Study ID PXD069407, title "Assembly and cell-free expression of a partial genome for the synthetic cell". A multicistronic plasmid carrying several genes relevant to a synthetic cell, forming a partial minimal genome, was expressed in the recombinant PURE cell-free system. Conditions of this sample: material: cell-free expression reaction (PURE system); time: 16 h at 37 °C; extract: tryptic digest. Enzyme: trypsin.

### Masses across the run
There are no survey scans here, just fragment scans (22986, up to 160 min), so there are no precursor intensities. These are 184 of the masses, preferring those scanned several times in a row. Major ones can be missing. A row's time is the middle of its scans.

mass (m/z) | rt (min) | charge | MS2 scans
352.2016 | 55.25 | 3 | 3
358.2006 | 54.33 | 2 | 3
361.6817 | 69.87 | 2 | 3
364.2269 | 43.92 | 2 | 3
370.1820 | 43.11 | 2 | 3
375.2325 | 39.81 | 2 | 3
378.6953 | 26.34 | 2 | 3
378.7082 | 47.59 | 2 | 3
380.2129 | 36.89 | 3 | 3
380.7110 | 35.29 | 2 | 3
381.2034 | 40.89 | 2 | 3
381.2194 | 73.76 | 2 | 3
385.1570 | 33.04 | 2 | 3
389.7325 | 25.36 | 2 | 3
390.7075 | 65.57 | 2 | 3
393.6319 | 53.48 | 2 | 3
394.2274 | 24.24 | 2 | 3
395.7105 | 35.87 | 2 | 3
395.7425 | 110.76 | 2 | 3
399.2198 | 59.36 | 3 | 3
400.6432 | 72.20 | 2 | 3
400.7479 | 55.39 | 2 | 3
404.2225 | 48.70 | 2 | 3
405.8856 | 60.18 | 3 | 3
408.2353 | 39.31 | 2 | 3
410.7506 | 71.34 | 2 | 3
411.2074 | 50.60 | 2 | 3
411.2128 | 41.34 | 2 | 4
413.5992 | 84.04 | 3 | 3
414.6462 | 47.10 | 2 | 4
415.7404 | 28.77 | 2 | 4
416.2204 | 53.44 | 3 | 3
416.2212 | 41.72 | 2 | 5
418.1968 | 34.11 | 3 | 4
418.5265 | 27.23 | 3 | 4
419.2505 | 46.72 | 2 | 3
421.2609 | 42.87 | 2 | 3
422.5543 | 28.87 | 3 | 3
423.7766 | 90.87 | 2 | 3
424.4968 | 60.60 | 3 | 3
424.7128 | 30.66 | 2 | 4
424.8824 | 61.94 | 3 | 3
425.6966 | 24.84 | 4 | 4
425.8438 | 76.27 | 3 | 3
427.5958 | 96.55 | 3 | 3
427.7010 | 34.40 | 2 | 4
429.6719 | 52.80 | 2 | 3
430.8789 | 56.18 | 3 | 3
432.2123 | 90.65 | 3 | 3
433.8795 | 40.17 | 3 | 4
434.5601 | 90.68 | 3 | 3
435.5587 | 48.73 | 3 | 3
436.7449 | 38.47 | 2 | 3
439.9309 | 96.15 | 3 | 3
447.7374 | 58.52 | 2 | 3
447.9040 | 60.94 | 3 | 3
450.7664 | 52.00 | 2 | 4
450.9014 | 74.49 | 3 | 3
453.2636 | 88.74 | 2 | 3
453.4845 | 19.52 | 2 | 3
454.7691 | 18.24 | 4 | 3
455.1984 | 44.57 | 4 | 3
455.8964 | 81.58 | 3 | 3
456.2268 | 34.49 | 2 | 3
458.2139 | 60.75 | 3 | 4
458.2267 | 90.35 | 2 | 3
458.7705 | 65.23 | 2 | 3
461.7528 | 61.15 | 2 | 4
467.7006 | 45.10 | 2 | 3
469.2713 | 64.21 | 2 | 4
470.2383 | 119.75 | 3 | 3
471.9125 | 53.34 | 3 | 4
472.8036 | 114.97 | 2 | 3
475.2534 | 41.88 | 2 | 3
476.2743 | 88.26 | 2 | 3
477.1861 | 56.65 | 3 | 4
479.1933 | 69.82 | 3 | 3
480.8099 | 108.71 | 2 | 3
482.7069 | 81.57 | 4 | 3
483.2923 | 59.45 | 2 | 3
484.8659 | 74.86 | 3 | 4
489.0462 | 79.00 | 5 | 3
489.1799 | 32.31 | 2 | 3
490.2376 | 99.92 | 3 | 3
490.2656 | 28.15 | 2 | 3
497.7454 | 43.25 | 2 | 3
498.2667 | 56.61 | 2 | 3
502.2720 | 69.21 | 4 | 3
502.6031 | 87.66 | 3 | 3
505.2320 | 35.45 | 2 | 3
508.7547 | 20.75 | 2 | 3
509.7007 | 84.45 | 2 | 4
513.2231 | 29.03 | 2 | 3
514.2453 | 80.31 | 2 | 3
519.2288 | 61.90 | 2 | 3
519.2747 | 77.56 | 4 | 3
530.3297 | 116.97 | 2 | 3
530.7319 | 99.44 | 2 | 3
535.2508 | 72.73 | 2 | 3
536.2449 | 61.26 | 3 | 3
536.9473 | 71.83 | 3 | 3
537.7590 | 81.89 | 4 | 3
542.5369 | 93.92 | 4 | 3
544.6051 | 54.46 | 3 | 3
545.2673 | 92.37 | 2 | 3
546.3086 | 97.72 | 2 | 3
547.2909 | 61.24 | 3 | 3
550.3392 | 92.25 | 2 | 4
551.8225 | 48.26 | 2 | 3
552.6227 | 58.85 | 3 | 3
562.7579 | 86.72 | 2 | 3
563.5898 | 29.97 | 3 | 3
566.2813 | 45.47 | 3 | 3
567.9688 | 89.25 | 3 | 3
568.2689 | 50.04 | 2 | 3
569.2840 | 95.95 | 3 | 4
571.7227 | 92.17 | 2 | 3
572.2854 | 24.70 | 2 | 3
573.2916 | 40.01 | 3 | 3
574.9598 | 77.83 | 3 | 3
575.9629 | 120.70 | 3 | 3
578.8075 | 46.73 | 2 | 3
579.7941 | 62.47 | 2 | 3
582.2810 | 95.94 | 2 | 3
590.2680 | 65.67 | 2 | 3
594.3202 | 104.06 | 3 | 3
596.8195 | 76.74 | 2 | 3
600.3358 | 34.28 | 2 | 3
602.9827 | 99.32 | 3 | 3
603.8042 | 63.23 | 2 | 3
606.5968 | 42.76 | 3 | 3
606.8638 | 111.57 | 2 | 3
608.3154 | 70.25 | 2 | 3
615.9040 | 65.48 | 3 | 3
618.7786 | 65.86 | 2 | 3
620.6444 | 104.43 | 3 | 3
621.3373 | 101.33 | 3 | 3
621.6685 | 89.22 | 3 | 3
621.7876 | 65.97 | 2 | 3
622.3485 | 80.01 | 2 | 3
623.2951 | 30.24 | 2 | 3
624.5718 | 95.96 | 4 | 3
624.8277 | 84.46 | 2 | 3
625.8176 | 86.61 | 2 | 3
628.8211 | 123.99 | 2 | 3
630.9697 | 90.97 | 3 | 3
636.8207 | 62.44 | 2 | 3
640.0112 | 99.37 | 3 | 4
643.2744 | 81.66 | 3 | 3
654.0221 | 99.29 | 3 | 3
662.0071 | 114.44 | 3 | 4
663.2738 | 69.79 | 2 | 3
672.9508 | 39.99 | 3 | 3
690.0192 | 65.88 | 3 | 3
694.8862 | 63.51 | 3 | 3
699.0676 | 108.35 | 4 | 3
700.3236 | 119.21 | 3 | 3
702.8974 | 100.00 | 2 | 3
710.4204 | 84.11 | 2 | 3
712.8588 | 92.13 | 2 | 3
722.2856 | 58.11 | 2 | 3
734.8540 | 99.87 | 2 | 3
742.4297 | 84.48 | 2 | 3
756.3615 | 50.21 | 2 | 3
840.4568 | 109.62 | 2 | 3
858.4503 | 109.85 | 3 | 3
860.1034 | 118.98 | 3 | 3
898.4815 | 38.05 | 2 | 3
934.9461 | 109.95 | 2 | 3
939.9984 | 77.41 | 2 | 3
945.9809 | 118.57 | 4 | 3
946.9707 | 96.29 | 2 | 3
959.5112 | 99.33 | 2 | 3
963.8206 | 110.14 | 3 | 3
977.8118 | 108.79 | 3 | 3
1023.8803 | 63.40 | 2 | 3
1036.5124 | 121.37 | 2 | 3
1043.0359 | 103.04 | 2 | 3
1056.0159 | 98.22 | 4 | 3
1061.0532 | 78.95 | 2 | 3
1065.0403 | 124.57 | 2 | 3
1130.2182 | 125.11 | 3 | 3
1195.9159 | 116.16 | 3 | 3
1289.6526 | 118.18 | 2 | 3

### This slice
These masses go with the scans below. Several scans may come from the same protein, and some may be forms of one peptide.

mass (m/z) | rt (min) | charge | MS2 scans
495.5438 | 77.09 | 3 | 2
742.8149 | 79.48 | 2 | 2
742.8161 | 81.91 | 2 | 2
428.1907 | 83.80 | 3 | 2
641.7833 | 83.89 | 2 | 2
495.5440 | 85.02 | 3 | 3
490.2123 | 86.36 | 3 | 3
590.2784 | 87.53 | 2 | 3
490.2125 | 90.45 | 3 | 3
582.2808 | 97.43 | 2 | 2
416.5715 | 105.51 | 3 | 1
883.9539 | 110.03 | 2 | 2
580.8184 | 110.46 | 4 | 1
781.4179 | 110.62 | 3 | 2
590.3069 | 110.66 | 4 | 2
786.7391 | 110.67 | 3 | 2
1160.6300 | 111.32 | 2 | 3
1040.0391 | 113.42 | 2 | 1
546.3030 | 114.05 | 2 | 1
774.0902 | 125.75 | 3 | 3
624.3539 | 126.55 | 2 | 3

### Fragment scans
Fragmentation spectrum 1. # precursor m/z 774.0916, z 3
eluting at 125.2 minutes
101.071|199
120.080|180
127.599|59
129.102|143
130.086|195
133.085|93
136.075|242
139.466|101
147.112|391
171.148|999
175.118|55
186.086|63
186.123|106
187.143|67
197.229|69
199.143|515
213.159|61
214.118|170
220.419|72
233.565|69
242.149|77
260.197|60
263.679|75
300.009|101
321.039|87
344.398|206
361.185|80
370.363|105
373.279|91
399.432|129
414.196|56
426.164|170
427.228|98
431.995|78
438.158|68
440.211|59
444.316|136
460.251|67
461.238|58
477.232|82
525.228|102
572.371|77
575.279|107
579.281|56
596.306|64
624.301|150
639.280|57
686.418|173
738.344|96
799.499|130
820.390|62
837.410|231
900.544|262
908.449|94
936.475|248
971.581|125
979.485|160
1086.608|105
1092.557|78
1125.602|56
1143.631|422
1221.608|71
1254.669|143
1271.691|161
Call: VVYDFVNVIQGDATLNQALIK
Assignment confidence: 0.99
Fragment matches: a2 at 171.148 | b2 at 199.143 | y11 at 1143.631 | y1 at 147.112 | y8 at 900.544 | b8 at 936.475 | Y immonium at 136.075 | b7 at 837.410 | Q immonium at 101.071 | y1-NH3 at 130.086 | F immonium at 120.080 | y6 at 686.418 | VN internal at 214.118 | YDF internal at 426.164 | y12 at 1271.691 | b5 at 624.301 | y12-NH3 at 1254.669 | y1-H2O at 129.102 | y4 at 444.316 | y7 at 799.499 | y9 at 971.581 | VN-CO internal at 186.123 | y10 at 1086.608 | VYDF internal at 525.228 | LNQA internal at 427.228 | y3 at 373.279 | b4 at 477.232 | FVN internal at 361.185 | IQ internal at 242.149 | y5 at 572.371 | y3 2+ at 187.143 | FVNV internal at 460.251 | a5 at 596.306 | QG internal at 186.086 | b7-NH3 at 820.390 | VI internal at 213.159 | y2 at 260.197 | IQGD internal at 414.196

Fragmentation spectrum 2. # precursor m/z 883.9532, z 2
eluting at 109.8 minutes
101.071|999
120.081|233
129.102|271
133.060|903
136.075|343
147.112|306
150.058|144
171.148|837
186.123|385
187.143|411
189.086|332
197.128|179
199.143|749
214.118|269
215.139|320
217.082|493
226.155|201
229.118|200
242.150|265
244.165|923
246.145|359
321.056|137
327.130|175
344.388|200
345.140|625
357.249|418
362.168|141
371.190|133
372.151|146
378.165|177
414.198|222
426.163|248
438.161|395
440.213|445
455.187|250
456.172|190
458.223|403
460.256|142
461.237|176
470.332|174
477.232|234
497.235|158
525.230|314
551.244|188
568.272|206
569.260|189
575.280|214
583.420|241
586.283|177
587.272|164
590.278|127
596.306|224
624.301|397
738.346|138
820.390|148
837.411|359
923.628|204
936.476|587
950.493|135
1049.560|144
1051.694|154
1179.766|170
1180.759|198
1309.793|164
Compared with scan 1, this peptide measures about 553.36 Da lighter. Recurring here: scan 1's b2, b4, b5, b7 and b8. Moved by the same mass: scan 1's y6 to 133.060 (y1 here), y7 to 246.145 (y2 here), y11 to 590.278 (y6 here).
Call: VVYDFVNVIQGDATLN
Assignment confidence: 0.98
Fragment matches: Q immonium at 101.071 | y1 at 133.060 | a2 at 171.148 | b2 at 199.143 | GDAT internal at 345.140 | b8 at 936.476 | b5 at 624.301 | y2 at 246.145 | b7 at 837.411 | Y immonium at 136.075 | VYDF internal at 525.230 | YDF internal at 426.163 | b4 at 477.232 | F immonium at 120.081 | a5 at 596.306 | IQGD internal at 414.198 | y2-NH3 at 229.118 | VYD internal at 378.165 | b7-NH3 at 820.390 | QGDA internal at 372.151 | b9 at 1049.560 | FVNV internal at 460.256 | DFV internal at 362.168 | y6 at 590.278

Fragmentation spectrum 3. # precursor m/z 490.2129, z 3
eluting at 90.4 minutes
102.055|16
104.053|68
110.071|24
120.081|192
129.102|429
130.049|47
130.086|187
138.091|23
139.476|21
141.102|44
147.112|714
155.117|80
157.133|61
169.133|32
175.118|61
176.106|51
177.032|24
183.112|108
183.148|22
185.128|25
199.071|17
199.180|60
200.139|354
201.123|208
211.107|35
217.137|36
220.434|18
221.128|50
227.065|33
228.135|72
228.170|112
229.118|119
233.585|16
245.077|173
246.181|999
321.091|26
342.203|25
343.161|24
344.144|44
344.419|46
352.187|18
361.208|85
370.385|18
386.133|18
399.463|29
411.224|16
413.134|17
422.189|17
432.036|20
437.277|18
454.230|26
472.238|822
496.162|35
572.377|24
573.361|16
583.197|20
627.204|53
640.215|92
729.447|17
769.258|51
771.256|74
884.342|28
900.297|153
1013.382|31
Call: NLDLIMGC[Glutathione]ER
Assignment confidence: 0.40
Competing matches: another sequence or form 0.60
Fragment matches: a2 at 200.139 | y5 at 900.297 | b2 at 228.135 | M immonium at 104.053 | y1 at 175.118 | y4 at 769.258 | b2-NH3 at 211.107 | y6 at 1013.382 | b3 at 343.161 | E immonium at 102.055

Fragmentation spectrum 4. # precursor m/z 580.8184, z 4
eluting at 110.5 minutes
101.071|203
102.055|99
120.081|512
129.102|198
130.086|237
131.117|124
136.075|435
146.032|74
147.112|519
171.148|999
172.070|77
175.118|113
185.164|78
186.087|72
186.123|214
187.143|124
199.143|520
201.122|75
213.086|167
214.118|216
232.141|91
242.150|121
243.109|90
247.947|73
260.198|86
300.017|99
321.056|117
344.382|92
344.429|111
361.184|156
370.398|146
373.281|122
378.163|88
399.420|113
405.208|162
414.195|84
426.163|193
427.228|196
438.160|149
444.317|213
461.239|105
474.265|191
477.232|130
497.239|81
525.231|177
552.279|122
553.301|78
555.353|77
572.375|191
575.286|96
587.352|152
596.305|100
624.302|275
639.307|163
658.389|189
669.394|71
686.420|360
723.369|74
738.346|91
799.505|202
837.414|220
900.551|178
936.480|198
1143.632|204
The same neutral mass as scan 1, in a different charge state, but 15 min earlier. The peaks in common include scan 1's y3, y3 2+, y4, y5, y6, y7, y8 and y11.
Call: VVYDFVNVIQGDATLNQALIK
Assignment confidence: 0.99
Fragment matches: a2 at 171.148 | b2 at 199.143 | y1 at 147.112 | F immonium at 120.081 | Y immonium at 136.075 | y6 at 686.420 | b5 at 624.302 | y1-NH3 at 130.086 | b7 at 837.414 | VN internal at 214.118 | VN-CO internal at 186.123 | y4 at 444.317 | y11 at 1143.632 | Q immonium at 101.071 | y7 at 799.505 | y1-H2O at 129.102 | b8 at 936.480 | LNQA internal at 427.228 | YDF internal at 426.163 | y5 at 572.375 | y8 at 900.551 | VYDF internal at 525.231 | FVN internal at 361.184 | b4 at 477.232 | y3 2+ at 187.143 | y3 at 373.281 | IQ internal at 242.150 | a5 at 596.305 | NQ internal at 243.109 | VYD internal at 378.163 | y2 at 260.198 | IQGD internal at 414.195 | y5-NH3 at 555.353 | b6 at 723.369 | QG internal at 186.087 | y6-NH3 at 669.394

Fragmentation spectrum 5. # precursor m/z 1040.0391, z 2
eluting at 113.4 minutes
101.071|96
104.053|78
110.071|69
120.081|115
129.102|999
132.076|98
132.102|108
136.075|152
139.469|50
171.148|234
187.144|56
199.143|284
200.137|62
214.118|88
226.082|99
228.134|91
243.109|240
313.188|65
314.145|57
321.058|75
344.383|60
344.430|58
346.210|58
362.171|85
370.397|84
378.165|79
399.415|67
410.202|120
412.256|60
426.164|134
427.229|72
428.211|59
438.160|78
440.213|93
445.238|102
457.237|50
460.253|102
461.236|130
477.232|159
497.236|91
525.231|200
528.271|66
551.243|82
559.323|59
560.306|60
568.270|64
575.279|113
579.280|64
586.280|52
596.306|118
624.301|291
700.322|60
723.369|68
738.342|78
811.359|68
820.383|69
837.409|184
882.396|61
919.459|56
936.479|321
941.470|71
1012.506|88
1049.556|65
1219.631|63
Compared with scan 4, this peptide measures about 241.18 Da lighter. The peaks in common include that scan's b2, b4, b5, b6, b7 and b8. Shifted by that mass: scan 4's y3 to 132.102 (y1 here), y6 to 445.238 (y4 here).
Call: VVYDFVNVIQGDATLNQAL
Assignment confidence: 0.99
Fragment matches: b8 at 936.479 | b5 at 624.301 | b2 at 199.143 | a2 at 171.148 | VYDF internal at 525.231 | b7 at 837.409 | b4 at 477.232 | Y immonium at 136.075 | YDF internal at 426.164 | a5 at 596.306 | F immonium at 120.081 | y1 at 132.102 | y4 at 445.238 | FVNV internal at 460.253 | Q immonium at 101.071 | y10-H2O at 1012.506 | DFV internal at 362.171 | VYD internal at 378.165 | y4-H2O at 427.229 | b7-NH3 at 820.383 | b6 at 723.369 | b9 at 1049.556 | y3-H2O at 313.188 | y4-NH3 at 428.211 | NQA internal at 314.145 | b8-NH3 at 919.459 | TLNQ internal at 457.237

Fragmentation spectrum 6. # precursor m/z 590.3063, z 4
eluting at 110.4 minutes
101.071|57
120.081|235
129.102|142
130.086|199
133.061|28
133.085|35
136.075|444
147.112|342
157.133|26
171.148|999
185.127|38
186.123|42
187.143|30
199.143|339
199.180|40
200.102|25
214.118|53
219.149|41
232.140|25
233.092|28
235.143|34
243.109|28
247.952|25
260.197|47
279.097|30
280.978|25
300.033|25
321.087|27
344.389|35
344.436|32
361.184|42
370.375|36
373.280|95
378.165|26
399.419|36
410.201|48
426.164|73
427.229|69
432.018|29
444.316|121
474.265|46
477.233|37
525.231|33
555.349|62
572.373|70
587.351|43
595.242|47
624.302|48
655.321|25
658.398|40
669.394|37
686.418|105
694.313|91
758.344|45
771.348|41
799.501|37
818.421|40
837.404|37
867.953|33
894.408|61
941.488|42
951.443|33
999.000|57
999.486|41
Compared with scan 1, this peptide measures about 37.94 Da heavier. Shared peaks include that scan's y1, y2, y3, y3 2+, y4, y5, y6 and y7.
Call: VVYDFVNVIQGDATLNQALIK + a calcium ion in place of two protons (+37.947 Da) (site open)
Assignment confidence: 0.90
Fragment matches: a2 at 171.148 | Y immonium at 136.075 | y1 at 147.112 | b2 at 199.143 | F immonium at 120.081 | y1-NH3 at 130.086 | y1-H2O at 129.102 | y4 at 444.316 | y6 at 686.418 | y3 at 373.280 | YDF internal at 426.164 | y5 at 572.373 | LNQA internal at 427.229 | y5-NH3 at 555.349 | Q immonium at 101.071 | y18 2+ at 999.000 | VN internal at 214.118 | b5 at 624.302 | y2 at 260.197 | VN-CO internal at 186.123 | FVN internal at 361.184 | y17 2+ at 941.488 | y15 2+ at 818.421 | AL internal at 185.127 | b4 at 477.233 | y6-NH3 at 669.394 | y7 at 799.501 | b7 at 837.404 | VYDF internal at 525.231 | y16 2+ at 867.953 | y3 2+ at 187.143 | YD internal at 279.097 | NQ internal at 243.109 | AL-CO internal at 157.133 | VYD internal at 378.165 | y12 2+ at 655.321 | QA internal at 200.102

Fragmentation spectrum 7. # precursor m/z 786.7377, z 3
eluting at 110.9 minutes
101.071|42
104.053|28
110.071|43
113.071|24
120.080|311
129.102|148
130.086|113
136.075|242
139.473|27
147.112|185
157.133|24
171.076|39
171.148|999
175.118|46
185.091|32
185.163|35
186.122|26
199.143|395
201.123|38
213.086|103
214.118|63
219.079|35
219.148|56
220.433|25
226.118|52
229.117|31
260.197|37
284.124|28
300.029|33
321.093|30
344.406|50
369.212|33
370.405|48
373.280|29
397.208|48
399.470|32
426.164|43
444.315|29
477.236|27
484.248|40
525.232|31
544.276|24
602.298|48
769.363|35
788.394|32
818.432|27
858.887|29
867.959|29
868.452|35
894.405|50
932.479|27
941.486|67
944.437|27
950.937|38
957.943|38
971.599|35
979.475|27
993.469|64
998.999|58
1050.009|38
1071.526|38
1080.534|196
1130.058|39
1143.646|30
The same neutral mass as scan 6, in a different charge state. Shared peaks include that scan's y1, y2, y3, y4, y15 2+, y16 2+, y17 2+ and y18 2+.
Call: VVYDFVNVIQGDATLNQALIK with a calcium ion in place of two protons (+37.947 Da) (unlocalised)
Assignment confidence: 0.90
Fragment matches: a2 at 171.148 | b2 at 199.143 | F immonium at 120.080 | Y immonium at 136.075 | y19 2+ at 1080.534 | y1 at 147.112 | y1-H2O at 129.102 | y1-NH3 at 130.086 | y17 2+ at 941.486 | VN internal at 214.118 | y18 2+ at 998.999 | YDF internal at 426.164 | Q immonium at 101.071 | y20 2+ at 1130.058 | y19-H2O 2+ at 1071.526 | y2 at 260.197 | y9 at 971.599 | VYDF internal at 525.232 | y16 2+ at 867.959 | y4 at 444.315 | y3 at 373.280 | b4 at 477.236 | y17-H2O 2+ at 932.479 | y15 2+ at 818.432 | VN-CO internal at 186.122

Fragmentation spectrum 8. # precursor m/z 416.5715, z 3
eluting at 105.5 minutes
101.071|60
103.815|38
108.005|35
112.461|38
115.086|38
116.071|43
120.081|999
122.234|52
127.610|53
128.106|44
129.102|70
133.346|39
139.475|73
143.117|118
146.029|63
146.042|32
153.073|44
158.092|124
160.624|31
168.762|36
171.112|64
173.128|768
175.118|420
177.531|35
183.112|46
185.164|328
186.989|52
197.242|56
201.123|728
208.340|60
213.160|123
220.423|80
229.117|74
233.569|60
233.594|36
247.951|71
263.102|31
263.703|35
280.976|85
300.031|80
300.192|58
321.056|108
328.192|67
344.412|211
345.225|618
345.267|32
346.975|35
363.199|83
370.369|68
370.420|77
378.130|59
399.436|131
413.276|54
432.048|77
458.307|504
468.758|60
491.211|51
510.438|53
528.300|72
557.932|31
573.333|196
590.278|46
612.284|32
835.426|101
Call: TVVIDFDIGLR
Assignment confidence: 0.99
Fragment matches: F immonium at 120.081 | a2 at 173.128 | b2 at 201.123 | y3 at 345.225 | y4 at 458.307 | y1 at 175.118 | VI-CO internal at 185.164 | y5 at 573.333 | y1-NH3 at 158.092 | VI internal at 213.160 | IG-CO internal at 143.117 | y7 at 835.426 | ID internal at 229.117 | b5 at 528.300 | y3-NH3 at 328.192 | IG internal at 171.112 | DFD internal at 378.130 | b3 at 300.192 | b4 at 413.276 | IDFD internal at 491.211 | b2-H2O at 183.112 | DF internal at 263.102

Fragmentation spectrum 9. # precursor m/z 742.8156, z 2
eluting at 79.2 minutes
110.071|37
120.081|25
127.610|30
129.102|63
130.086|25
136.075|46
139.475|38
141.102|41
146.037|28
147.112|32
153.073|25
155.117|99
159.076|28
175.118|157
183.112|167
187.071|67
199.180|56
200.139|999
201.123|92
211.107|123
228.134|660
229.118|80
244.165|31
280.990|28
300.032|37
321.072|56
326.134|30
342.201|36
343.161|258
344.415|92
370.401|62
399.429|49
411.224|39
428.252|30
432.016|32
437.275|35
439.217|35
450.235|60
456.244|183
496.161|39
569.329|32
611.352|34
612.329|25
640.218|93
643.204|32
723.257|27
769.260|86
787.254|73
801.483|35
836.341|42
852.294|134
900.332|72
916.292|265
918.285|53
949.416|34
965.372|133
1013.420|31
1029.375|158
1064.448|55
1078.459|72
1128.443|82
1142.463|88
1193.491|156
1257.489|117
Call: NLDLIM[Oxidation]GC[Glutathione]ER
Assignment confidence: 0.85
Competing matches: another sequence or form 0.15
Fragment matches: a2 at 200.139 | b2 at 228.134 | y5 at 916.292 | b3 at 343.161 | b4 at 456.244 | y6 at 1029.375 | y1 at 175.118 | y8-CH4SO at 1193.491 | y5-CH4SO at 852.294 | b2-NH3 at 211.107 | y8 at 1257.489 | LD-CO internal at 201.123 | y7 at 1142.463 | y4 at 769.260 | LD internal at 229.118 | y7-CH4SO at 1078.459 | LDL internal at 342.201 | b4-NH3 at 439.217 | b5 at 569.329 | a4 at 428.252 | b3-NH3 at 326.134

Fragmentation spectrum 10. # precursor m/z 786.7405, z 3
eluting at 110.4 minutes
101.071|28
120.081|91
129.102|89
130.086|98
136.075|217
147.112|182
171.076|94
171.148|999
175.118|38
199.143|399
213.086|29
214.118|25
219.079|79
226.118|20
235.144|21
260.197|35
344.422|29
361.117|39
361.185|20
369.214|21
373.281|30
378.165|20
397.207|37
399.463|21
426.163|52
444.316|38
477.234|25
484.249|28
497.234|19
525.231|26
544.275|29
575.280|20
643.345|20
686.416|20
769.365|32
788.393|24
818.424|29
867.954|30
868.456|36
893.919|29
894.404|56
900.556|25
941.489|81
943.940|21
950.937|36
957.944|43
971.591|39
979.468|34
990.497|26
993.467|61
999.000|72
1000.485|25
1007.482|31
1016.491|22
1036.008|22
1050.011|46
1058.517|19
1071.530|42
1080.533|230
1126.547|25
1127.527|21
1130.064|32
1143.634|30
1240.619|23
The same neutral mass as scan 6, at another charge and at about the same time. Shared peaks include scan 6's y2, y3, y4, y6, y15 2+, y16 2+, y17 2+ and y18 2+.
Call: VVYDFVNVIQGDATLNQALIK, carrying a calcium ion in place of two protons (+37.947 Da) at an undetermined site
Assignment confidence: 0.90
Fragment matches: a2 at 171.148 | b2 at 199.143 | y19 2+ at 1080.533 | Y immonium at 136.075 | y1 at 147.112 | y1-NH3 at 130.086 | F immonium at 120.081 | y1-H2O at 129.102 | y17 2+ at 941.489 | y18 2+ at 999.000 | YDF internal at 426.163 | y19-H2O 2+ at 1071.530 | y9 at 971.591 | y4 at 444.316 | y16 2+ isotope at 868.456 | y2 at 260.197 | y20 2+ at 1130.064 | y3 at 373.281 | y16 2+ at 867.954 | y15 2+ at 818.424 | Q immonium at 101.071 | VYDF internal at 525.231 | y18-NH3 2+ at 990.497 | b4 at 477.234 | y8 at 900.556 | VN internal at 214.118 | y6 at 686.416 | VYD internal at 378.165 | FVN internal at 361.185

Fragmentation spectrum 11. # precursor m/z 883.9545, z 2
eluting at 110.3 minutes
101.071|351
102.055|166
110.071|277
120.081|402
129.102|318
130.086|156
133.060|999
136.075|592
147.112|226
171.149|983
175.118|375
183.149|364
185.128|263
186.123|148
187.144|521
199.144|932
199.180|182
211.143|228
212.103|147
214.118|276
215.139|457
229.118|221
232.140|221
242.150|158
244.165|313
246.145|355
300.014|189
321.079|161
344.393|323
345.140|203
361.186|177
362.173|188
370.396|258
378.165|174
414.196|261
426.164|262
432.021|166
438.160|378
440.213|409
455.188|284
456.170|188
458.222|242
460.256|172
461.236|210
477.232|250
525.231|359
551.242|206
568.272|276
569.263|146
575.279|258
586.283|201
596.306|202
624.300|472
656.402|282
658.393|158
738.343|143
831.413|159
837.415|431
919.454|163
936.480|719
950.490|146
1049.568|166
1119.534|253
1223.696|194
The same precursor as scan 2. Recurring here: scan 2's b2, b4, b5, b7, b8, b9, y1 and y2.
Call: VVYDFVNVIQGDATLN
Assignment confidence: 0.99
Fragment matches: y1 at 133.060 | a2 at 171.149 | b2 at 199.144 | b8 at 936.480 | Y immonium at 136.075 | b5 at 624.300 | b7 at 837.415 | F immonium at 120.081 | VYDF internal at 525.231 | y2 at 246.145 | Q immonium at 101.071 | YDF internal at 426.164 | IQGD internal at 414.196 | b4 at 477.232 | y2-NH3 at 229.118 | GDAT internal at 345.140 | a5 at 596.306 | DFV internal at 362.173 | FVN internal at 361.186 | VYD internal at 378.165 | FVNV internal at 460.256 | b9 at 1049.568 | b8-NH3 at 919.454 | y8 at 831.413

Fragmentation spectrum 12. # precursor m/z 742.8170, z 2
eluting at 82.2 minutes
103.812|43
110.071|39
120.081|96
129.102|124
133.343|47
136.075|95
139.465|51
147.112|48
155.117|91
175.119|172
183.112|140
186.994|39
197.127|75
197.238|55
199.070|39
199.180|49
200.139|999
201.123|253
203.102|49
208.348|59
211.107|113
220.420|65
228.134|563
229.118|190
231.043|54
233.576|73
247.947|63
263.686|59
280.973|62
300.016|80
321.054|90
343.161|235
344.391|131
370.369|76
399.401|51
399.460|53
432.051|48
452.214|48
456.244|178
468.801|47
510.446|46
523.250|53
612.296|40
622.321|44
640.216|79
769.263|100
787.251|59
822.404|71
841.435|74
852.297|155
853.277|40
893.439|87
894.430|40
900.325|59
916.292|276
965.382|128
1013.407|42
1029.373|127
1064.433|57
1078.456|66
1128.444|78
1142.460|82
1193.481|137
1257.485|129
Same precursor as scan 9, but 3 min later. Recurring here: scan 9's b3, b4, y1, y4, y5, y6, y7 and y8.
Call: NLDLIM[Oxidation]GC[Glutathione]ER
Assignment confidence: 0.85
Competing matches: another sequence or form 0.15
Fragment matches: a2 at 200.139 | b2 at 228.134 | y5 at 916.292 | LD-CO internal at 201.123 | b3 at 343.161 | LD internal at 229.118 | b4 at 456.244 | y1 at 175.119 | y5-CH4SO at 852.297 | y8 at 1257.485 | y6-CH4SO at 965.382 | y6 at 1029.373 | b2-NH3 at 211.107 | y4 at 769.263 | y7 at 1142.460 | y7-CH4SO at 1078.456

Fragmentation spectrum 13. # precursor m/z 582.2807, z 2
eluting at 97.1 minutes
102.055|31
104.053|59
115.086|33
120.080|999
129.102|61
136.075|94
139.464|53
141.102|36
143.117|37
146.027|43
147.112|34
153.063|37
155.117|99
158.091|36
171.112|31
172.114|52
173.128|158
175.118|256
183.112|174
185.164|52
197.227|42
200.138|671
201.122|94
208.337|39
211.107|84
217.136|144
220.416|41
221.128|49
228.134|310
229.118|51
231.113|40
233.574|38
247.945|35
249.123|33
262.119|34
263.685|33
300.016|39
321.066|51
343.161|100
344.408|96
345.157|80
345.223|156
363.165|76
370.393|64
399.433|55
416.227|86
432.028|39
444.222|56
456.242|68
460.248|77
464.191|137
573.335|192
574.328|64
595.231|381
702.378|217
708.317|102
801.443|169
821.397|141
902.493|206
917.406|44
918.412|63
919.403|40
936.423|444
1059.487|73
Relative to scan 9, the neutral mass is about 321.07 Da lighter. Recurring here: scan 9's b2, b3, b4 and y1. Moved by the same mass: that scan's y5 to 595.231, y6 to 708.317, y7 to 821.397, y8 to 936.423.
Call: NLDLIMGCER
Assignment confidence: 0.99
Fragment matches: a2 at 200.138 | y8 at 936.423 | y5 at 595.231 | b2 at 228.134 | y1 at 175.118 | y7 at 821.397 | y4 at 464.191 | y6 at 708.317 | b3 at 343.161 | b2-NH3 at 211.107 | b4 at 456.242 | y8-H2O at 918.412 | M immonium at 104.053 | y8-NH3 at 919.403 | y1-NH3 at 158.091 | E immonium at 102.055

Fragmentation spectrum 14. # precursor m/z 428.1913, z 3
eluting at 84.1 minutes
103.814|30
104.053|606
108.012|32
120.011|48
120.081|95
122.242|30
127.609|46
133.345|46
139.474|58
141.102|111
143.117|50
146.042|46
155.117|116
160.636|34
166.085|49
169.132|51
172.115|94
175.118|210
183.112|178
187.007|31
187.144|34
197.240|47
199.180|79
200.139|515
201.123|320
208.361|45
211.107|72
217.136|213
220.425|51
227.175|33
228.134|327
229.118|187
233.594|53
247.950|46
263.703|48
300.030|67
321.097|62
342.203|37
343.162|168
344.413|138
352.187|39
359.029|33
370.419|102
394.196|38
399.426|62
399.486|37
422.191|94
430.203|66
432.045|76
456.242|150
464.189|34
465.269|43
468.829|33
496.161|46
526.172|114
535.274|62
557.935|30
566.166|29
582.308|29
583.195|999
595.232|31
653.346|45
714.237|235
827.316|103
Compared with scan 13, the neutral mass is about 119.01 Da heavier. Shared peaks include scan 13's b2, b3, b4 and y1. Shifted by that mass: that scan's y4 to 583.195, y5 to 714.237, y6 to 827.316.
Call: NLDLIMGC[Cysteinyl]ER
Assignment confidence: 0.90
Fragment matches: y4 at 583.195 | M immonium at 104.053 | a2 at 200.139 | b2 at 228.134 | LD-CO internal at 201.123 | y5 at 714.237 | y1 at 175.118 | LD internal at 229.118 | b3 at 343.162 | b4 at 456.242 | y3 at 526.172 | y6 at 827.316 | precursor-H2O 3+ at 422.191 | LI-CO internal at 199.180 | b2-NH3 at 211.107 | LDL internal at 342.203 | LI internal at 227.175 | y4-NH3 at 566.166

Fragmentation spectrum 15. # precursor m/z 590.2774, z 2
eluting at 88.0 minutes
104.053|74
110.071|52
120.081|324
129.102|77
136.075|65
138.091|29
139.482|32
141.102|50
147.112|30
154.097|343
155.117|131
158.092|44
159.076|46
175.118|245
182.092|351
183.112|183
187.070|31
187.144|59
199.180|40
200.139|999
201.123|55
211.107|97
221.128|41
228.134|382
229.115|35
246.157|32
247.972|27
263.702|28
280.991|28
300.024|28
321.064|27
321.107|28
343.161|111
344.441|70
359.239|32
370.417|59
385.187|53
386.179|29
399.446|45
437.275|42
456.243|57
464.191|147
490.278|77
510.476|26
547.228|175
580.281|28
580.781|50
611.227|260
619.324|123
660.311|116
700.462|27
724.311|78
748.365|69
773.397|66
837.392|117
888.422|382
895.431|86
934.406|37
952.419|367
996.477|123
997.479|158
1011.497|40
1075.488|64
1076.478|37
Relative to scan 13, this peptide measures about 15.99 Da heavier. Shared peaks include that scan's b2, b3, b4, y1 and y4. Moved by the same mass: scan 13's y5 to 611.227, y6 to 724.311, y7 to 837.392, y8 to 952.419.
Call: NLDLIM[Oxidation]GCER
Assignment confidence: 0.99
Fragment matches: a2 at 200.139 | b2 at 228.134 | y8-CH4SO at 888.422 | y8 at 952.419 | y5 at 611.227 | y1 at 175.118 | y5-CH4SO at 547.228 | y4 at 464.191 | y7 at 837.392 | y6-CH4SO at 660.311 | b3 at 343.161 | b2-NH3 at 211.107 | y6 at 724.311 | M immonium at 104.053 | y7-CH4SO at 773.397 | b4 at 456.243 | y1-NH3 at 158.092 | y8-H2O at 934.406

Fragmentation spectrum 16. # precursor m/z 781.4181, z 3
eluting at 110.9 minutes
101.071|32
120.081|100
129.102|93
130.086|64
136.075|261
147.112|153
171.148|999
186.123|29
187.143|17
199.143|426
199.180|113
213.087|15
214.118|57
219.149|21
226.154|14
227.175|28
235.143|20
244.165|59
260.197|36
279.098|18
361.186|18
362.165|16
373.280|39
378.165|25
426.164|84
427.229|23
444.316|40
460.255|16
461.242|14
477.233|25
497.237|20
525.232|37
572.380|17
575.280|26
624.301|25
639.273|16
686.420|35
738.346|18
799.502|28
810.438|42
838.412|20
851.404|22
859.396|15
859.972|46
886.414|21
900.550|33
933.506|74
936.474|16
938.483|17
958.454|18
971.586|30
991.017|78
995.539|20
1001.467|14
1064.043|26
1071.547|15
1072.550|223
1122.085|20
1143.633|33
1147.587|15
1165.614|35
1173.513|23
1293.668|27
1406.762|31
Compared with scan 1, this peptide measures about 21.98 Da heavier. The peaks in common include that scan's y3, y3 2+, y4, y5, y6, y7, y8 and y9. Shifted by that mass: scan 1's y11 to 1165.614, y12 to 1293.668.
Call: VVYDFVNVIQGDATLNQALIK plus a sodium ion in place of a proton (+21.982 Da), site not determined
Assignment confidence: 0.90
Fragment matches: a2 at 171.148 | b2 at 199.143 | Y immonium at 136.075 | y19 2+ at 1072.550 | y1 at 147.112 | LI-CO internal at 199.180 | F immonium at 120.081 | y1-H2O at 129.102 | YDF internal at 426.164 | y18 2+ at 991.017 | y17 2+ at 933.506 | y1-NH3 at 130.086 | VN internal at 214.118 | y16 2+ at 859.972 | y15 2+ at 810.438 | y4 at 444.316 | y3 at 373.280 | VYDF internal at 525.232 | y2 at 260.197 | y11 at 1165.614 | y6 at 686.420 | y8 at 900.550 | Q immonium at 101.071 | y13 at 1406.762 | y9 at 971.586 | VN-CO internal at 186.123 | LI internal at 227.175 | y7 at 799.502 | y12 at 1293.668 | y19-NH3 2+ at 1064.043 | b4 at 477.233 | VYD internal at 378.165 | b5 at 624.301 | LNQA internal at 427.229 | y20 2+ at 1122.085 | FVN internal at 361.186 | YD internal at 279.098 | y5 at 572.380 | y3 2+ at 187.143 | b8 at 936.474 | FVNV internal at 460.255

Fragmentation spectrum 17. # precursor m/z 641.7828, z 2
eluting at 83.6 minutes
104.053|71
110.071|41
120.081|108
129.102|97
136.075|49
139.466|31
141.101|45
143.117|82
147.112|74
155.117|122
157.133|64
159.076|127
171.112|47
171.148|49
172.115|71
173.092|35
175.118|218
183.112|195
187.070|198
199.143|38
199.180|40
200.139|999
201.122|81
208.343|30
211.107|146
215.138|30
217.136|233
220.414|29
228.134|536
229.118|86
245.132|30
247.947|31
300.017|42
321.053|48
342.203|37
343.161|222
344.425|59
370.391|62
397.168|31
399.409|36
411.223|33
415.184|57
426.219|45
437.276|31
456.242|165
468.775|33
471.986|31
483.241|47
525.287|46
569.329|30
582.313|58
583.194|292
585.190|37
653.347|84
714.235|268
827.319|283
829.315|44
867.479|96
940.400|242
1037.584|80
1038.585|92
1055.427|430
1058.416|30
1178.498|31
The same neutral mass as scan 14, at another charge and at about the same time. The peaks in common include that scan's b2, b3, b4, y1, y4, y5 and y6.
Call: NLDLIMGC[Cysteinyl]ER
Assignment confidence: 0.85
Competing matches: another sequence or form 0.15
Fragment matches: a2 at 200.139 | b2 at 228.134 | y8 at 1055.427 | y4 at 583.194 | y6 at 827.319 | y5 at 714.235 | y7 at 940.400 | IM-CO internal at 217.136 | b3 at 343.161 | y1 at 175.118 | b4 at 456.242 | b2-NH3 at 211.107 | LD internal at 229.118 | LD-CO internal at 201.122 | M immonium at 104.053 | LDL internal at 342.203 | IM internal at 245.132 | b5 at 569.329

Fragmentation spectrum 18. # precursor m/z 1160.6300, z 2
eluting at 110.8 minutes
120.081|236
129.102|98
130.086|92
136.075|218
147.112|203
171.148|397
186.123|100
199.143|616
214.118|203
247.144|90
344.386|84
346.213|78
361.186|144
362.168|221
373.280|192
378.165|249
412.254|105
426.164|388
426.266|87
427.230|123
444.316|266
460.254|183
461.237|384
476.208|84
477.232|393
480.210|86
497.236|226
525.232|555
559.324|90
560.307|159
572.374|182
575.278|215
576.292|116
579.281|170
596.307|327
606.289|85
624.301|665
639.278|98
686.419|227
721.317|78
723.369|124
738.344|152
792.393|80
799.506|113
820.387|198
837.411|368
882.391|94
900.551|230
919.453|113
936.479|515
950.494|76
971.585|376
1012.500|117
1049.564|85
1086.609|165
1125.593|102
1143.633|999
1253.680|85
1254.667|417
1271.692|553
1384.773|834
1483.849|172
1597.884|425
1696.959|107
The same neutral mass as scan 4, in a different charge state and at about the same time. Shared peaks include scan 4's y1, y3, y4, y5, y6, y7, y8 and y11.
Call: VVYDFVNVIQGDATLNQALIK
Assignment confidence: 0.99
Fragment matches: y11 at 1143.633 | y13 at 1384.773 | b5 at 624.301 | b2 at 199.143 | VYDF internal at 525.232 | y12 at 1271.692 | b8 at 936.479 | y15 at 1597.884 | y12-NH3 at 1254.667 | a2 at 171.148 | b4 at 477.232 | YDF internal at 426.164 | y9 at 971.585 | b7 at 837.411 | a5 at 596.307 | y4 at 444.316 | VYD internal at 378.165 | F immonium at 120.081 | y8 at 900.551 | y6 at 686.419 | DFV internal at 362.168 | Y immonium at 136.075 | y1 at 147.112 | VN internal at 214.118 | b7-NH3 at 820.387 | y3 at 373.280 | FVNV internal at 460.254 | y5 at 572.374 | y14 at 1483.849 | y10 at 1086.609 | FVN internal at 361.186 | b6 at 723.369 | LNQA internal at 427.230 | y7 at 799.506 | b8-NH3 at 919.453 | y16 at 1696.959 | VN-CO internal at 186.123 | y1-H2O at 129.102 | y1-NH3 at 130.086 | FV internal at 247.144 | y12-H2O at 1253.680 | b5-H2O at 606.289 | b9 at 1049.564

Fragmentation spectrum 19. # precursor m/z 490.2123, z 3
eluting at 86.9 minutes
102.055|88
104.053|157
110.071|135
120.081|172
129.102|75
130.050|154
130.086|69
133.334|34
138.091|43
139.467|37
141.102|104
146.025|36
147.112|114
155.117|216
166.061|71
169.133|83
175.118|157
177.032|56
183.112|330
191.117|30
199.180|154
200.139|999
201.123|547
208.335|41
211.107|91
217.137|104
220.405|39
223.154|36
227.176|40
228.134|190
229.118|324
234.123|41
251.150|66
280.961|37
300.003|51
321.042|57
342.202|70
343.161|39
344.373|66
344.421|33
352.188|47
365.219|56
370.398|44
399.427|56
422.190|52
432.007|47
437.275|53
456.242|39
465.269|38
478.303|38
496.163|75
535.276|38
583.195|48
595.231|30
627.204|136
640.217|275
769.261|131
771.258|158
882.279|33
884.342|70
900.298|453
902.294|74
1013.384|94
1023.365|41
Compared with scan 9, the neutral mass is about 16.00 Da lighter. Shared peaks include that scan's b2, b3, b4, y1 and y4. Moved by the same mass: scan 9's y5 to 900.298, y6 to 1013.384.
Call: NLDLIMGC[Glutathione]ER
Assignment confidence: 0.85
Competing matches: another sequence or form 0.15
Fragment matches: a2 at 200.139 | y5 at 900.298 | b2 at 228.134 | M immonium at 104.053 | y1 at 175.118 | y4 at 769.261 | y6 at 1013.384 | b2-NH3 at 211.107 | E immonium at 102.055 | LDL internal at 342.202 | b4 at 456.242 | b3 at 343.161 | y5-H2O at 882.279

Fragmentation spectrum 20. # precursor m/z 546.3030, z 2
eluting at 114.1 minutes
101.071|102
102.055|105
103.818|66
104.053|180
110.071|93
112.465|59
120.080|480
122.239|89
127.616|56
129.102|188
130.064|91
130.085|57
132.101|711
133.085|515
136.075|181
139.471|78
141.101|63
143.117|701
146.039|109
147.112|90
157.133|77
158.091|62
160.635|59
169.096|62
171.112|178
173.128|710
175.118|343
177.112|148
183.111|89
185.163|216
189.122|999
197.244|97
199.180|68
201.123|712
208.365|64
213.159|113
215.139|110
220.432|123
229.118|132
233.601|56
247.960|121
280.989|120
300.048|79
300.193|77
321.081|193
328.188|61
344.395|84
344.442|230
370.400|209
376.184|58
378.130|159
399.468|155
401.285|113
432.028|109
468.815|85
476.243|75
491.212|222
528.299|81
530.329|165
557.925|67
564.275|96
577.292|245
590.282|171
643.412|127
Relative to scan 8, this peptide measures about 156.10 Da lighter. Recurring here: scan 8's b2, b3 and b5. Moved by the same mass: scan 8's y3 to 189.122 (y2 here).
Call: TVVIDFDIGL
Assignment confidence: 0.98
Fragment matches: y2 at 189.122 | b2 at 201.123 | y1 at 132.101 | a2 at 173.128 | F immonium at 120.080 | IDFD internal at 491.212 | y2-H2O at 171.112 | DFD internal at 378.130 | b2-H2O at 183.111 | b5 at 528.299 | b3 at 300.193 | IDF internal at 376.184

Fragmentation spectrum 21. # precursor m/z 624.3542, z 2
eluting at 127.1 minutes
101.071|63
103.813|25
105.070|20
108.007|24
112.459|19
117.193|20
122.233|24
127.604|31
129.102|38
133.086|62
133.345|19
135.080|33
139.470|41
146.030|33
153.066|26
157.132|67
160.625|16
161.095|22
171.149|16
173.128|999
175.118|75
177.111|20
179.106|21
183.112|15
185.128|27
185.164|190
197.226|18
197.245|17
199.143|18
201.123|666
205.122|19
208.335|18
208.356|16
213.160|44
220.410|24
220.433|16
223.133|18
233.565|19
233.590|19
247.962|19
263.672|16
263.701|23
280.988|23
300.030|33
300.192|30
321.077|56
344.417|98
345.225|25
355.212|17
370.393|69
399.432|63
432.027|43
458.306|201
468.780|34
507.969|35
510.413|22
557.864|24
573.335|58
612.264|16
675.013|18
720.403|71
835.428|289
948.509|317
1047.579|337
The same neutral mass as scan 8, at another charge, but 22 min later. Recurring here: scan 8's b2, b3, y1, y3, y4, y5 and y7.
Call: TVVIDFDIGLR
Assignment confidence: 0.99
Fragment matches: a2 at 173.128 | b2 at 201.123 | y9 at 1047.579 | y8 at 948.509 | y7 at 835.428 | y4 at 458.306 | VI-CO internal at 185.164 | y1 at 175.118 | y6 at 720.403 | y5 at 573.335 | VI internal at 213.160 | b3 at 300.192 | y3 at 345.225 | VV internal at 199.143 | VV-CO internal at 171.149 | b2-H2O at 183.112

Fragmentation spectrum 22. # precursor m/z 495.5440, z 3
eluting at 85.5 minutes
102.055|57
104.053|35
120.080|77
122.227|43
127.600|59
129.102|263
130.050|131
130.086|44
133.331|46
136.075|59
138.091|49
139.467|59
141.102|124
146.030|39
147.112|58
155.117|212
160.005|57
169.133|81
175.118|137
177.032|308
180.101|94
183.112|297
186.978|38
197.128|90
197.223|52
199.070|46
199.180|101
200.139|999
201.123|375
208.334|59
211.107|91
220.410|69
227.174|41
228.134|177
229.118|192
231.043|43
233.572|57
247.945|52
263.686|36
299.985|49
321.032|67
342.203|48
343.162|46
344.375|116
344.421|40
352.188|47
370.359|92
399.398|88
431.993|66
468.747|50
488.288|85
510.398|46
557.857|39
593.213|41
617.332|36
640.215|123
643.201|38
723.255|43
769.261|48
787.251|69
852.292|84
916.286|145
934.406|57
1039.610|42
The same neutral mass as scan 9, at another charge, but 6 min later. Shared peaks include that scan's b2, b3, y1, y4 and y5.
Call: NLDLIM[Oxidation]GC[Glutathione]ER
Assignment confidence: 0.60
Competing matches: another sequence or form 0.40
Fragment matches: a2 at 200.139 | b2 at 228.134 | y5 at 916.286 | y1 at 175.118 | b2-NH3 at 211.107 | y5-CH4SO at 852.292 | E immonium at 102.055 | y4 at 769.261 | LDL internal at 342.203 | b3 at 343.162 | M immonium at 104.053

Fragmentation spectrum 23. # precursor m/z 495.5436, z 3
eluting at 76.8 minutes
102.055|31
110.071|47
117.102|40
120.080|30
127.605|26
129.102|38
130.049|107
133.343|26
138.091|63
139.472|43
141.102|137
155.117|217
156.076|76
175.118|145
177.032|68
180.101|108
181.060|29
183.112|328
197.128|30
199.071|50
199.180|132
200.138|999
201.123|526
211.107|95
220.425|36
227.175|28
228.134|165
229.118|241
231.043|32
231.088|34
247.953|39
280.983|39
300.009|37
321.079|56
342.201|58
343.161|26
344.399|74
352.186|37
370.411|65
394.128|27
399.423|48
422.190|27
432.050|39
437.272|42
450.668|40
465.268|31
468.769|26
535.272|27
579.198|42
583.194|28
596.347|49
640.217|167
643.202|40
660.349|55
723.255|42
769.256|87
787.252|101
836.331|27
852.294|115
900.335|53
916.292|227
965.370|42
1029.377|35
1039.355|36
The same neutral mass as scan 9, at another charge, but 2 min earlier. Recurring here: that scan's b2, b3, y1, y4, y5 and y6.
Call: NLDLIM[Oxidation]GC[Glutathione]ER
Assignment confidence: 0.85
Competing matches: another sequence or form 0.15
Fragment matches: a2 at 200.138 | y5 at 916.292 | b2 at 228.134 | y1 at 175.118 | y5-CH4SO at 852.294 | b2-NH3 at 211.107 | y4 at 769.256 | LDL internal at 342.201 | y6 at 1029.377 | E immonium at 102.055 | b3 at 343.161

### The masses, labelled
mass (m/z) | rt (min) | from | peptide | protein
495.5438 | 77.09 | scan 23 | NLDLIM[Oxidation]GC[Glutathione]ER | minD
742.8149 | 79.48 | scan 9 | NLDLIM[Oxidation]GC[Glutathione]ER | minD
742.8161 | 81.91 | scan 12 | NLDLIM[Oxidation]GC[Glutathione]ER | minD
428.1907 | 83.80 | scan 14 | NLDLIMGC[Cysteinyl]ER | minD
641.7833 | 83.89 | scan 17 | NLDLIMGC[Cysteinyl]ER | minD
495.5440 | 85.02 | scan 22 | NLDLIM[Oxidation]GC[Glutathione]ER (uncertain) | minD, if the peptide is right
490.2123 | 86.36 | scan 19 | NLDLIMGC[Glutathione]ER | minD
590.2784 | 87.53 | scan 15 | NLDLIM[Oxidation]GCER | minD
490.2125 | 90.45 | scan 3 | NLDLIMGC[Glutathione]ER (only a guess) | minD, if the peptide is right
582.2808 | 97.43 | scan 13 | NLDLIMGCER | minD
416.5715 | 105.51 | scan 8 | TVVIDFDIGLR | minD
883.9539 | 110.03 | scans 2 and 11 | VVYDFVNVIQGDATLN | minD
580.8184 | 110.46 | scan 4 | VVYDFVNVIQGDATLNQALIK | minD
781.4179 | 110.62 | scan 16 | VVYDFVNVIQGDATLNQALIK, carrying a sodium ion in place of a proton (+21.982 Da) at an undetermined site | minD
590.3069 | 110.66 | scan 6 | VVYDFVNVIQGDATLNQALIK with a calcium ion in place of two protons (+37.947 Da); the site is not settled | minD
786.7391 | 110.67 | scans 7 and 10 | VVYDFVNVIQGDATLNQALIK plus a calcium ion in place of two protons (+37.947 Da), site not determined | minD
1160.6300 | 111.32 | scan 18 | VVYDFVNVIQGDATLNQALIK | minD
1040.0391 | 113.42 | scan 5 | VVYDFVNVIQGDATLNQAL | minD
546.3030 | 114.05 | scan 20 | TVVIDFDIGL | minD
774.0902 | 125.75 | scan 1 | VVYDFVNVIQGDATLNQALIK | minD
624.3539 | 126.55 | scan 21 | TVVIDFDIGLR | minD

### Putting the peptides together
- Scans 1, 2, 4, 5, 6, 7, 8, 9, 10, 11, 12, 13, 14, 15, 16, 17, 18, 19, 20, 21 and 23: 6 peptides of Septum site-determining protein MinD (minD, P0AEZ5, Escherichia coli). These scans cover residues 34-54 and 56-76 of its 270 residues. Scans 3 and 22 may belong here too.